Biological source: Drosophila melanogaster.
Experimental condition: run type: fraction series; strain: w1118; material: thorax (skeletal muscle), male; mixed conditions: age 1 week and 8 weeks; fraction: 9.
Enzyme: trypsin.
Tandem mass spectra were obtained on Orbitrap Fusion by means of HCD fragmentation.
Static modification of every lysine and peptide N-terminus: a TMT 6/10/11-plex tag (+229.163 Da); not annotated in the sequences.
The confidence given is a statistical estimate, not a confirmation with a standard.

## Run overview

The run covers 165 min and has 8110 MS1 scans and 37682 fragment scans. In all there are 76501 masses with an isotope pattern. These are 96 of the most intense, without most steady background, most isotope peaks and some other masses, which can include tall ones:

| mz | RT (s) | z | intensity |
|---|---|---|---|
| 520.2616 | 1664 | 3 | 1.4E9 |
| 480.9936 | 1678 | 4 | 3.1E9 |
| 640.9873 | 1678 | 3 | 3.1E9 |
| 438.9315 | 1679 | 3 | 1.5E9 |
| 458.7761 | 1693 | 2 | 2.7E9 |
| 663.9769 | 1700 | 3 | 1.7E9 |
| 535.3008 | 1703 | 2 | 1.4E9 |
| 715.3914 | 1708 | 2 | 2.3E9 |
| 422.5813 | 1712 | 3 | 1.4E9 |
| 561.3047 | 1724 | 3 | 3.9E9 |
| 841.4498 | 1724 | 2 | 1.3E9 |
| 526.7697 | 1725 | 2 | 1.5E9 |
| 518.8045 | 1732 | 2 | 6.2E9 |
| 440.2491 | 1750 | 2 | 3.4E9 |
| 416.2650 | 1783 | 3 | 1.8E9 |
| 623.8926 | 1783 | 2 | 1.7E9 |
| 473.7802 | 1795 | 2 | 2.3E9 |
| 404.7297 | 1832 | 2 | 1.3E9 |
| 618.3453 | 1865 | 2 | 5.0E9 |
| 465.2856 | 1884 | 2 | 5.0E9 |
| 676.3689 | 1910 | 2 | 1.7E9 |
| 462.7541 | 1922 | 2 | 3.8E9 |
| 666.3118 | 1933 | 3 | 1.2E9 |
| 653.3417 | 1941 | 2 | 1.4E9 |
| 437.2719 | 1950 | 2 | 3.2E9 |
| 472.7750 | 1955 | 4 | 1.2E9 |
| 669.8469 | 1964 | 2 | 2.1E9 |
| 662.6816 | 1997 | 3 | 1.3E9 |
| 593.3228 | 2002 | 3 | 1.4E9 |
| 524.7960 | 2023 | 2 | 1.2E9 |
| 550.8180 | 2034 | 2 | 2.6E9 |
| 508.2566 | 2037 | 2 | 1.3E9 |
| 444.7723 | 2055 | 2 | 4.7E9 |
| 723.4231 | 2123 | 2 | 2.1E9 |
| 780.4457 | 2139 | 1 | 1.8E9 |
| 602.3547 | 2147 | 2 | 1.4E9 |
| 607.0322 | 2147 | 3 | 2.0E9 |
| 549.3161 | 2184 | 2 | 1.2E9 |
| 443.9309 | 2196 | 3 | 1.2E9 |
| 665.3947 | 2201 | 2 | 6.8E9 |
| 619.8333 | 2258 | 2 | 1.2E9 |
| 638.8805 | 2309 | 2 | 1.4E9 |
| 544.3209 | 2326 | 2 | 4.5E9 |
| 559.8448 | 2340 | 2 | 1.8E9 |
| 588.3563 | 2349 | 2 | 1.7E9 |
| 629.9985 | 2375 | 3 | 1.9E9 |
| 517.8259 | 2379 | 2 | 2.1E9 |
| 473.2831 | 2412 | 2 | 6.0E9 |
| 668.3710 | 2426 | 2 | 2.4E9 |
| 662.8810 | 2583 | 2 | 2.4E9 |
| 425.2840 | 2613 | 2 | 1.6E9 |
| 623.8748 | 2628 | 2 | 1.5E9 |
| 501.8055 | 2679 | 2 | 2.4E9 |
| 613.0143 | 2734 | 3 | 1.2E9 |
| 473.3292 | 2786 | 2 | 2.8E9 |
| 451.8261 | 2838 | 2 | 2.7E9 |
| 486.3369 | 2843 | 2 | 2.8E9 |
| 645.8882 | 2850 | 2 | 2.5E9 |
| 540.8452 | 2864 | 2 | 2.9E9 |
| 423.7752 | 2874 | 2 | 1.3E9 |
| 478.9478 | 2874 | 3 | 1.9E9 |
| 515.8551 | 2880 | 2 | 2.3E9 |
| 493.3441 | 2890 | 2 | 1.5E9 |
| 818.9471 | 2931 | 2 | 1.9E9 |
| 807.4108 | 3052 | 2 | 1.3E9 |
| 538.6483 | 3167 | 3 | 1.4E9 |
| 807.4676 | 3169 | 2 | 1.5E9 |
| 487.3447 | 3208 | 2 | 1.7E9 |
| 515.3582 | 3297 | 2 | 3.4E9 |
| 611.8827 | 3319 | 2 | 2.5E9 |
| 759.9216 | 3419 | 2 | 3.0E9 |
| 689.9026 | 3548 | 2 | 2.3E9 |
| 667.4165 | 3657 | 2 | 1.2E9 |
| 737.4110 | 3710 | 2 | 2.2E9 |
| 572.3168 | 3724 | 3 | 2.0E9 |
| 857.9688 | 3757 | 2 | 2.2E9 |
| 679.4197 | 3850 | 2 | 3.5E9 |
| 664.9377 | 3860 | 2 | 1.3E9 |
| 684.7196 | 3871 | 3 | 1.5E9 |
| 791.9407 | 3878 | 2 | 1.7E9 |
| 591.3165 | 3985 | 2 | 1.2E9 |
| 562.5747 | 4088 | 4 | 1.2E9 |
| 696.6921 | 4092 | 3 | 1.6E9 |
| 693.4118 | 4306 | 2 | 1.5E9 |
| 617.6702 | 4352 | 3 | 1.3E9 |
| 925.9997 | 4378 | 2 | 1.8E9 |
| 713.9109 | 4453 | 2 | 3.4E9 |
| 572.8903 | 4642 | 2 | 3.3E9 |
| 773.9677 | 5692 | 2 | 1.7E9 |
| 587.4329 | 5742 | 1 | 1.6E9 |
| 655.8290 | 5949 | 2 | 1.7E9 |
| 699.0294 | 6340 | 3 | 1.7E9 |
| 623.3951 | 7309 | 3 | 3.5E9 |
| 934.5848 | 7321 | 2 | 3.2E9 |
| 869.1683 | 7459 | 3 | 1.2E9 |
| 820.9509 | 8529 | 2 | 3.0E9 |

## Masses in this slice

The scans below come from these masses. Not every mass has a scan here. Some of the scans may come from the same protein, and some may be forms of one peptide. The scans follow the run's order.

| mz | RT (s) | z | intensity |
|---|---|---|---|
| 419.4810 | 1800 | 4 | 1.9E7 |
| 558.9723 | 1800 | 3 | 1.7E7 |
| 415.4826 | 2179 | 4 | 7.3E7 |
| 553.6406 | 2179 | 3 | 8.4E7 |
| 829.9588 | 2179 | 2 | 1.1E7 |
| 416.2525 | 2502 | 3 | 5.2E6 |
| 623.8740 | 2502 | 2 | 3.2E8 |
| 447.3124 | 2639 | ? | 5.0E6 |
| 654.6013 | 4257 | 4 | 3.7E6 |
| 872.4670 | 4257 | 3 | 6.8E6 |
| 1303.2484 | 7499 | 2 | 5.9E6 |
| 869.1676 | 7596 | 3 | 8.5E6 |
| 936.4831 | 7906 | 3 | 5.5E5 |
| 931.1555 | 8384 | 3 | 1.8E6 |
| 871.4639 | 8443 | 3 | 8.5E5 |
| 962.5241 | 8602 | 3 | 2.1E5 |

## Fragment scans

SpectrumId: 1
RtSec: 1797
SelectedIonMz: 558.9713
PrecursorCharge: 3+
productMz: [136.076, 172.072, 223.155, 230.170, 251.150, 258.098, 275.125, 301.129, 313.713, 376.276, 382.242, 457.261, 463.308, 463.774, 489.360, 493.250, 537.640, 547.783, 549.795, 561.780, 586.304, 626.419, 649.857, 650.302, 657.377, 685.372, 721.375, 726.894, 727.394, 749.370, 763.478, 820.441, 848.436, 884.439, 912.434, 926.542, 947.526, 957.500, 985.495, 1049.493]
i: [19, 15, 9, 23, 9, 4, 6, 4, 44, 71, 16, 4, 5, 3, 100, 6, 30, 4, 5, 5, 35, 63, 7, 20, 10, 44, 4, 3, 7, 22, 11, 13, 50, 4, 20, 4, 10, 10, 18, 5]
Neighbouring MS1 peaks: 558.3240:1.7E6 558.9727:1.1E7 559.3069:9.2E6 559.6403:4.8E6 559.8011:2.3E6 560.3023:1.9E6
Proposed sequence: M(+15.99)GSEVYHHLK, confident
Protein: Enolase (Eno, P15007)
Fragment matches: y1 (376.276), y2 (489.360), y3 (626.419), y3(2+) (313.713), y4 (763.478), y4(2+) (382.242), y5 (926.542), y5(2+) (463.774), y9(2+) (649.857), b4 (650.302), b5 (749.370), b6 (912.434), b7 (1049.493), b3-64 (457.261), b4-64 (586.304), b5-64 (685.372), b6-64 (848.436), b7-64 (985.495), a5 (721.375), a6 (884.439), precursor-64(3+) (537.640), internal HL-28 (223.155), internal HL (251.150), internal HH (275.125), internal YH (301.129), immonium Y (136.076), whole tag (230.170)

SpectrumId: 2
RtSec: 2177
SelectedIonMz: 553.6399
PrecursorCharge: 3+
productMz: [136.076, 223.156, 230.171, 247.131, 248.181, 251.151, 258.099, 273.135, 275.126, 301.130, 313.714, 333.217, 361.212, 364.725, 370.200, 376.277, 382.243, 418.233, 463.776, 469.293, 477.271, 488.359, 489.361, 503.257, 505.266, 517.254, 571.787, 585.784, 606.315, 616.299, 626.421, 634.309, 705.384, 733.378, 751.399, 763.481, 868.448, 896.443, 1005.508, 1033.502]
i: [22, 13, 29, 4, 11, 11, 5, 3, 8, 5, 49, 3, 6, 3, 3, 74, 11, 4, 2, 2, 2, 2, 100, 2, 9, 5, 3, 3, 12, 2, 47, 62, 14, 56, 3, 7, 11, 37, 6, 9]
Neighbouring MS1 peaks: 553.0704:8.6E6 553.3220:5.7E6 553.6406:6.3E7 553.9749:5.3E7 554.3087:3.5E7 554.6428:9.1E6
Compared with scan 1, this peptide measures about 15.99 Da lighter. The peaks in common include that scan's y1, y2, y3, y3(2+), y4, y4(2+) and y5(2+). Shifted by that mass: that scan's b4 to 634.309, b5 to 733.378, b6 to 896.443, b7 to 1033.502.
Proposed sequence: MGSEVYHHLK, confident
Protein: Enolase (Eno, P15007)
Fragment matches: y1 (376.277), y2 (489.361), y3 (626.421), y3(2+) (313.714), y4 (763.481), y4(2+) (382.243), y5(2+) (463.776), b1 (361.212), b2 (418.233), b3 (505.266), b4 (634.309), b5 (733.378), b6 (896.443), b7 (1033.502), b7(2+) (517.254), b8(2+) (585.784), b4-18 (616.299), a1 (333.217), a3 (477.271), a4 (606.315), a5 (705.384), a6 (868.448), a7 (1005.508), internal HL-28 (223.156), internal HH-28 (247.131), internal HL (251.151), internal YH-28 (273.135), internal HH (275.126), internal YH (301.130), immonium Y (136.076), whole tag (230.171)

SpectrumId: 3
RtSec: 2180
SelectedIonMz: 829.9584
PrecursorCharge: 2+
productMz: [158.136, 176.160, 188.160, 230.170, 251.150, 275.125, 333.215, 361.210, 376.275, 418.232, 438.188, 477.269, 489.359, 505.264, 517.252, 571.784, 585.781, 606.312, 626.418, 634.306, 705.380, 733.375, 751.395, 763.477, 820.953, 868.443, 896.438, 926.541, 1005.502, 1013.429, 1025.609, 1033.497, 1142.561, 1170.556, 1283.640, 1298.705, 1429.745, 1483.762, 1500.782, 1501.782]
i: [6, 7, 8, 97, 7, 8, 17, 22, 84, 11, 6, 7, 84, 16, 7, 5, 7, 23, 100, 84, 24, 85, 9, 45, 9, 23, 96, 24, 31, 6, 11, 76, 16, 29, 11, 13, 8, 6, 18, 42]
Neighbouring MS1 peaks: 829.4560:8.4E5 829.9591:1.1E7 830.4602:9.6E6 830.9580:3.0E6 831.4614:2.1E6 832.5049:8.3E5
The same neutral mass as scan 2, in a different charge state and at about the same time. Shared peaks include scan 2's b6, b7, b7(2+), b8(2+), y1, y2, y3 and y4.
Proposed sequence: MGSEVYHHLK, confident
Protein: Enolase (Eno, P15007)
Fragment matches: y1 (376.275), y2 (489.359), y3 (626.418), y4 (763.477), y5 (926.541), y6 (1025.609), y9 (1298.705), b1 (361.210), b2 (418.232), b3 (505.264), b4 (634.306), b5 (733.375), b6 (896.438), b7 (1033.497), b7(2+) (517.252), b8 (1170.556), b8(2+) (585.781), b9 (1283.640), a1 (333.215), a3 (477.269), a4 (606.312), a5 (705.380), a6 (868.443), a7 (1005.502), a8 (1142.561), precursor-18(2+) (820.953), internal HL (251.150), internal HH (275.125), internal YHH (438.188), whole tag (230.170)

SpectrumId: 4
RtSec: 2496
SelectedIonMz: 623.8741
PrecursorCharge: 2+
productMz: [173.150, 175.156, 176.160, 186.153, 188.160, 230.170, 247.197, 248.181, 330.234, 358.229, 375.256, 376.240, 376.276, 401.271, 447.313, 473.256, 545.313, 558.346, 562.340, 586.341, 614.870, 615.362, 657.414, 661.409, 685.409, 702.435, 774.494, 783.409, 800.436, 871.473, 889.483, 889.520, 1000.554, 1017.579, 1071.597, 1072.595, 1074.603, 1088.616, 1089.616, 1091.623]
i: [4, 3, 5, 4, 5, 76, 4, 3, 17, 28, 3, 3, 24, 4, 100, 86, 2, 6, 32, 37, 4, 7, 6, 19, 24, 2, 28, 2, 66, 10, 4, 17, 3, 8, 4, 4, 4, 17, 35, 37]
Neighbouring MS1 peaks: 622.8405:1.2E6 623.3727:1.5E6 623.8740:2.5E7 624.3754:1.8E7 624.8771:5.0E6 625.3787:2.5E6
Proposed sequence: QDLVDAK, confident
Protein: Mitochondrial transcription factor A, isoform B (TFAM, Q86BR8)
Fragment matches: y1 (376.276), y2 (447.313), y3 (562.340), y4 (661.409), y5 (774.494), y6 (889.520), b1 (358.229), b2 (473.256), b3 (586.341), b4 (685.409), b5 (800.436), b6 (871.473), y3-17 (545.313), b5-17 (783.409), a1 (330.234), a3 (558.346), a4 (657.414), precursor-18(2+) (614.870), precursor-17(2+) (615.362), whole tag (230.170)

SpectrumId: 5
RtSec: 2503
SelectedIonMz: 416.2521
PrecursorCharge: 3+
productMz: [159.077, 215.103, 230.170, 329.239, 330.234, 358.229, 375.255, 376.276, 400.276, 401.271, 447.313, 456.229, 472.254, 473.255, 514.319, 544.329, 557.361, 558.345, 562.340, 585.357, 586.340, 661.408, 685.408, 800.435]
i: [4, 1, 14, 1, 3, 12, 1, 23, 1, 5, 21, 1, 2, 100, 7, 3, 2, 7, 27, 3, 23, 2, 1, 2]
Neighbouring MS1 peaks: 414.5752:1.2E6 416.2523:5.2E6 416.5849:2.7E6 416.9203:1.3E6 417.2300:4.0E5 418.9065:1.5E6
The same neutral mass as scan 4, at another charge and at about the same time. The peaks in common include that scan's b2, b3, b4, b5, y1, y2, y3 and y4.
Proposed sequence: QDLVDAK, confident
Protein: Mitochondrial transcription factor A, isoform B (TFAM, Q86BR8)
Fragment matches: y1 (376.276), y2 (447.313), y3 (562.340), y4 (661.408), b1 (358.229), b2 (473.255), b3 (586.340), b4 (685.408), b5 (800.435), y3-18 (544.329), b2-17 (456.229), a1 (330.234), a3 (558.345), internal VD (215.103), whole tag (230.170)

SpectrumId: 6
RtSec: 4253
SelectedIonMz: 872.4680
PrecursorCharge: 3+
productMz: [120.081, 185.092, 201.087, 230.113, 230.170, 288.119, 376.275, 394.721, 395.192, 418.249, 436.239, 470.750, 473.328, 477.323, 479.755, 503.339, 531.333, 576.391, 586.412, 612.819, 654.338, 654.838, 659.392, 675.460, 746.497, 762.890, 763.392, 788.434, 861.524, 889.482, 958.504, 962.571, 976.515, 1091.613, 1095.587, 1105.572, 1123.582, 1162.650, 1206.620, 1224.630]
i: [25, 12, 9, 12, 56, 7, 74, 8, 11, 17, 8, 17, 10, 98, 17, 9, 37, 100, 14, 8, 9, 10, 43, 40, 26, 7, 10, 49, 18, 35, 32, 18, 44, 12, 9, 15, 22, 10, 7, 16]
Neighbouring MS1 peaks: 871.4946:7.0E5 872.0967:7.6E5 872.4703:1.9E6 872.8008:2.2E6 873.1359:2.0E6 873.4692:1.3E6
Proposed sequence: STIQETSFTTQAETDAVVTK, confident
Protein: Uncharacterized protein, isoform K (Dmel\CG10508, M9PFU5)
Fragment matches: y1 (376.275), y2 (477.323), y3 (576.391), y4 (675.460), y5 (746.497), y6 (861.524), y7 (962.571), y8 (1091.613), y9 (1162.650), b2 (418.249), b3 (531.333), b4 (659.392), b5 (788.434), b6 (889.482), b7 (976.515), b8 (1123.582), b9 (1224.630), b7-18 (958.504), b8-18 (1105.572), b9-18 (1206.620), a3 (503.339), a8 (1095.587), internal AE (201.087), internal TQ (230.113), internal TDA (288.119), immonium F (120.081), whole tag (230.170)

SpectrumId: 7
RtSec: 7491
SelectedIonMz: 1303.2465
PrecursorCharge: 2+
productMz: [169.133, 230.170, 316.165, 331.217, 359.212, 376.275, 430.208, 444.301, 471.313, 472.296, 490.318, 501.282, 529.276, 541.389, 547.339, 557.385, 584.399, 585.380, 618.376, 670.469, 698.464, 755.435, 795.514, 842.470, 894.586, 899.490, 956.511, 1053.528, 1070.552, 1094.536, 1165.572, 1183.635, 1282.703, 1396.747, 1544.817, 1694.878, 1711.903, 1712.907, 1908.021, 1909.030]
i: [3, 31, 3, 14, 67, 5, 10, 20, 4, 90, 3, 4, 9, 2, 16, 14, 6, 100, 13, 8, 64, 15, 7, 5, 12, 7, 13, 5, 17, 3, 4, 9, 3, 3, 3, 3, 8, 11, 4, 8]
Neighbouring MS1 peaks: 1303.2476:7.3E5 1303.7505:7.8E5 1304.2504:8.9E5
Proposed sequence: EIILPVPAFNVINGGSHAGNK, confident
Protein: Enolase (Eno, P15007)
Fragment matches: y1 (376.275), y2 (490.318), y3 (547.339), y4 (618.376), y5 (755.435), y6 (842.470), y7 (899.490), y8 (956.511), y9 (1070.552), y10 (1183.635), y11 (1282.703), y12 (1396.747), y15 (1711.903), y17 (1908.021), b1 (359.212), b2 (472.296), b3 (585.380), b4 (698.464), b5 (795.514), b6 (894.586), y9-17 (1053.528), y15-17 (1694.878), a1 (331.217), a2 (444.301), a3 (557.385), a4 (670.469), internal PAF (316.165), internal PAFN (430.208), internal PAFNV (529.276), whole tag (230.170), y15 M+1 (1712.907), y17 M+1 (1909.030)

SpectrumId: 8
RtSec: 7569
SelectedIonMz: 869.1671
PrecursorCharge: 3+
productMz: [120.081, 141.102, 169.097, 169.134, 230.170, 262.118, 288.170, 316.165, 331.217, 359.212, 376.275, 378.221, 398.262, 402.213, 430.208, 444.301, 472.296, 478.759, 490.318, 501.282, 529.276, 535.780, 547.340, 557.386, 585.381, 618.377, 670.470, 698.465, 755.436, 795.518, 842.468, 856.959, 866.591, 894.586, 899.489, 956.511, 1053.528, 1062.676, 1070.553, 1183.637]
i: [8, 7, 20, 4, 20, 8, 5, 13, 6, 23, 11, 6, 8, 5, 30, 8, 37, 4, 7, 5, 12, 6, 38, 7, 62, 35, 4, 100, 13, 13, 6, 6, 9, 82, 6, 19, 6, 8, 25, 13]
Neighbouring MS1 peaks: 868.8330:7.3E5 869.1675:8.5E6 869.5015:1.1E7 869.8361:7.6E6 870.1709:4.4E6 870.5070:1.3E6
Same neutral mass as scan 7, at another charge. Shared peaks include scan 7's y3, y4, y5, y6, y7, y8, y9 and y10.
Proposed sequence: EIILPVPAFNVINGGSHAGNK, confident
Protein: Enolase (Eno, P15007)
Fragment matches: y1 (376.275), y2 (490.318), y3 (547.340), y4 (618.377), y5 (755.436), y5(2+) (378.221), y6 (842.468), y7 (899.489), y8 (956.511), y8(2+) (478.759), y9 (1070.553), y9(2+) (535.780), y10 (1183.637), b1 (359.212), b2 (472.296), b3 (585.381), b4 (698.465), b5 (795.518), b6 (894.586), b8 (1062.676), y9-17 (1053.528), a1 (331.217), a2 (444.301), a3 (557.386), a4 (670.470), a6 (866.591), internal PA-28 (141.102), internal PA (169.097), internal FN (262.118), internal PAF (316.165), internal PAFN (430.208), internal PAFNV (529.276), immonium F (120.081), whole tag (230.170)

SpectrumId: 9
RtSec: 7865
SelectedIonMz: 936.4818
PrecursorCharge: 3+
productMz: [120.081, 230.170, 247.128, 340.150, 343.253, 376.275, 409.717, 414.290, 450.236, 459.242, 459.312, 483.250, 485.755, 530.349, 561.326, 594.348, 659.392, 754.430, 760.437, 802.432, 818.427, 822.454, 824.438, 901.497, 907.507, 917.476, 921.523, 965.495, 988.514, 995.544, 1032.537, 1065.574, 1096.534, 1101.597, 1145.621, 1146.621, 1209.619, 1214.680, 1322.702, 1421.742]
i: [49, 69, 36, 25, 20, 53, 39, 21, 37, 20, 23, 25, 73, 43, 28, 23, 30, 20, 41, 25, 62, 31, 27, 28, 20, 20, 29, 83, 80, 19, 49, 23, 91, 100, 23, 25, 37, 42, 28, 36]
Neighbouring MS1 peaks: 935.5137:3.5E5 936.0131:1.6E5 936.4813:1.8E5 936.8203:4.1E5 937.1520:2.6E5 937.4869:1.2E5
Proposed sequence: LAM(+15.99)QEFMILPTGATSFTEAM(+15.99)K, confident
Protein: Enolase (Eno, P15007)
Fragment matches: y1 (376.275), y3 (594.348), y5 (824.438), b1 (343.253), b2 (414.290), b3 (561.326), b5 (818.427), b6 (965.495), b7 (1096.534), b8 (1209.619), b9 (1322.702), y2-64 (459.312), y3-64 (530.349), y4-64 (659.392), y5-64 (760.437), y6-64 (907.507), y12-64 (1421.742), b5-64 (754.430), b6-64 (901.497), b7-64 (1032.537), b8-64 (1145.621), immonium F (120.081), whole tag (230.170), b8-64 M+1 (1146.621)

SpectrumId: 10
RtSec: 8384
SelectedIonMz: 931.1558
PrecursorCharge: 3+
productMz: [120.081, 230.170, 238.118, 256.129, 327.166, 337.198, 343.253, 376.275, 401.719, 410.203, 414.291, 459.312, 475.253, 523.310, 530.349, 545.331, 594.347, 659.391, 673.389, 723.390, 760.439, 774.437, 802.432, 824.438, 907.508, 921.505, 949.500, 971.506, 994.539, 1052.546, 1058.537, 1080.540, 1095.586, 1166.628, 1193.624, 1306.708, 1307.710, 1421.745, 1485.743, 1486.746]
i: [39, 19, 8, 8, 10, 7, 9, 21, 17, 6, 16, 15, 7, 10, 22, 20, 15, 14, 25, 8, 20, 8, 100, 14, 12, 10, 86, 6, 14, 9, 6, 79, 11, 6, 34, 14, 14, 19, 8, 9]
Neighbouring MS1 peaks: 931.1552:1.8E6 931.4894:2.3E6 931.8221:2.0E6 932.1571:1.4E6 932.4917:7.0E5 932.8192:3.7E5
Compared with scan 9, this peptide measures about 15.98 Da lighter. Recurring here: that scan's b1, b2, y1, y3 and y5. Moved by the same mass: that scan's b5 to 802.432, b6 to 949.500, b7 to 1080.540, b8 to 1193.624, b9 to 1306.708.
Proposed sequence: LAMQEFMILPTGATSFTEAM(+15.99)K, confident
Protein: Enolase (Eno, P15007)
Fragment matches: y1 (376.275), y2 (523.310), y3 (594.347), y4 (723.390), y5 (824.438), y6 (971.506), y7 (1058.537), y12 (1485.743), b1 (343.253), b2 (414.291), b3 (545.331), b4 (673.389), b5 (802.432), b6 (949.500), b7 (1080.540), b8 (1193.624), b9 (1306.708), y2-64 (459.312), y3-64 (530.349), y4-64 (659.391), y5-64 (760.439), y6-64 (907.508), y7-64 (994.539), y8-64 (1095.586), y9-64 (1166.628), y12-64 (1421.745), a5 (774.437), a6 (921.505), a7 (1052.546), internal PTG-18 (238.118), internal PTG (256.129), internal PTGA (327.166), immonium F (120.081), whole tag (230.170), b9 M+1 (1307.710), y12 M+1 (1486.746)

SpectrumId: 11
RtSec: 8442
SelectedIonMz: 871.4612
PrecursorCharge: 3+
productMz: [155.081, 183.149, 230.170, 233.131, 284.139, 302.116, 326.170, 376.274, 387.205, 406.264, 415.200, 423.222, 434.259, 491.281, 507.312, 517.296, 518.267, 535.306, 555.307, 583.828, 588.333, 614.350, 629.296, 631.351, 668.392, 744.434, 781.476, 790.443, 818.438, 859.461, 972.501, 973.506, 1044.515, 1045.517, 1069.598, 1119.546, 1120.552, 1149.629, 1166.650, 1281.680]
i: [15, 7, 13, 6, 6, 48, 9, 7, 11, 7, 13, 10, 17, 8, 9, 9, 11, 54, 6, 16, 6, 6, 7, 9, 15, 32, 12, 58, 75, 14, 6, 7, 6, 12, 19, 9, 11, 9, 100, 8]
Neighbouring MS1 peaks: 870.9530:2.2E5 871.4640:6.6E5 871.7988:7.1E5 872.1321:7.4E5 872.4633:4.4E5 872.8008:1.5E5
Proposed sequence: GFTPWPGM(+15.99)IVDPPLDLLSQQR, confident
Protein: Cytokine-like nuclear factor N-PAC (Ndf, Q8T079)
Fragment matches: y4 (518.267), y5 (631.351), y6 (744.434), y7 (859.461), y9 (1069.598), y10 (1166.650), y10(2+) (583.828), y11 (1281.680), b2 (434.259), b3 (535.306), b5 (818.438), b8 (1119.546), y10-17 (1149.629), b3-18 (517.296), b4-18 (614.350), a2 (406.264), a3 (507.312), a5 (790.443), internal PG (155.081), internal PW (284.139), internal PGM(+15.99) (302.116), internal PLD (326.170), internal PGM(+15.99)I (415.200), internal DPPL (423.222), internal PGM(+15.99)IVD (629.296), whole tag (230.170), b8 M+1 (1120.552)

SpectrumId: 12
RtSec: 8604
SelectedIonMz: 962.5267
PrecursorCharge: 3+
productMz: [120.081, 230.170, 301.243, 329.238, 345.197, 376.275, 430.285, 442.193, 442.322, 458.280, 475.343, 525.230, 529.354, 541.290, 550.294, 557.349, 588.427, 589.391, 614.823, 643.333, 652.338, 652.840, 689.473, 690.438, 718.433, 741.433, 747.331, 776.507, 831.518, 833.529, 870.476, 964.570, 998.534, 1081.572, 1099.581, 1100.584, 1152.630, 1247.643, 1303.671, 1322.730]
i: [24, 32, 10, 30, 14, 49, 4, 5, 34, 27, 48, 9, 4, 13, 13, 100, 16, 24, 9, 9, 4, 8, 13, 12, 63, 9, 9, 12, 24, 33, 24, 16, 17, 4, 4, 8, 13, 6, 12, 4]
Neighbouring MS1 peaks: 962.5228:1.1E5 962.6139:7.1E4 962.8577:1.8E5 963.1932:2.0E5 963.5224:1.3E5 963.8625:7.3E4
Proposed sequence: DIVPSEQTFGFLGLGMMGSTIVK, confident
Protein: Cytokine-like nuclear factor N-PAC (Ndf, Q8T079)
Fragment matches: y1 (376.275), y2 (475.343), y3 (588.427), y4 (689.473), y5 (776.507), y6 (833.529), y7 (964.570), y9 (1152.630), y11 (1322.730), b1 (345.197), b2 (458.280), b3 (557.349), b5 (741.433), b6 (870.476), b7 (998.534), b8 (1099.581), b10 (1303.671), b8-18 (1081.572), a2 (430.285), a3 (529.354), internal PSEQ (442.193), immonium F (120.081), whole tag (230.170)

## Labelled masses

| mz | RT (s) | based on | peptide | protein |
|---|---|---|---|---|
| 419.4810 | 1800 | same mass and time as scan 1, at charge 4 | M(+15.99)GSEVYHHLK | Eno |
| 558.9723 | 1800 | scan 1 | M(+15.99)GSEVYHHLK | Eno |
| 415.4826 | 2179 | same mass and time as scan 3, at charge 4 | MGSEVYHHLK | Eno |
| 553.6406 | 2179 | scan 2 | MGSEVYHHLK | Eno |
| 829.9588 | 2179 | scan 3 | MGSEVYHHLK | Eno |
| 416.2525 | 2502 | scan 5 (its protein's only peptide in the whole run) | QDLVDAK | TFAM (rests on one peptide) |
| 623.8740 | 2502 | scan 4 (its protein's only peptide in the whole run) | QDLVDAK | TFAM (rests on one peptide) |
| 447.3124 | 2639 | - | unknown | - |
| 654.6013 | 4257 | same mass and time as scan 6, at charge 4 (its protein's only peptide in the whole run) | STIQETSFTTQAETDAVVTK | Uncharacterized protein, isoform K (M9PFU5) (rests on one peptide) |
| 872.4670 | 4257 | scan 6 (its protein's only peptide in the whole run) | STIQETSFTTQAETDAVVTK | Uncharacterized protein, isoform K (M9PFU5) (rests on one peptide) |
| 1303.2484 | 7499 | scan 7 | EIILPVPAFNVINGGSHAGNK | Eno |
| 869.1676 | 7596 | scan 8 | EIILPVPAFNVINGGSHAGNK | Eno |
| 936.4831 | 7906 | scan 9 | LAM(+15.99)QEFMILPTGATSFTEAM(+15.99)K | Eno |
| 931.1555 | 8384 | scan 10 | LAMQEFMILPTGATSFTEAM(+15.99)K | Eno |
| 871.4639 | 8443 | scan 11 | GFTPWPGM(+15.99)IVDPPLDLLSQQR | Ndf |
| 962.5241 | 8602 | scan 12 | DIVPSEQTFGFLGLGMMGSTIVK | Ndf |

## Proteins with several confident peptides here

- Scans 1, 2, 3, 7, 8, 9 and 10: 3 peptides of Enolase (Eno, P15007). These scans cover residues 209-260 of its 500 residues.
- Scans 11 and 12: 2 peptides of Cytokine-like nuclear factor N-PAC (Ndf, Q8T079). These scans cover residues 32-52 and 310-332 of its 602 residues.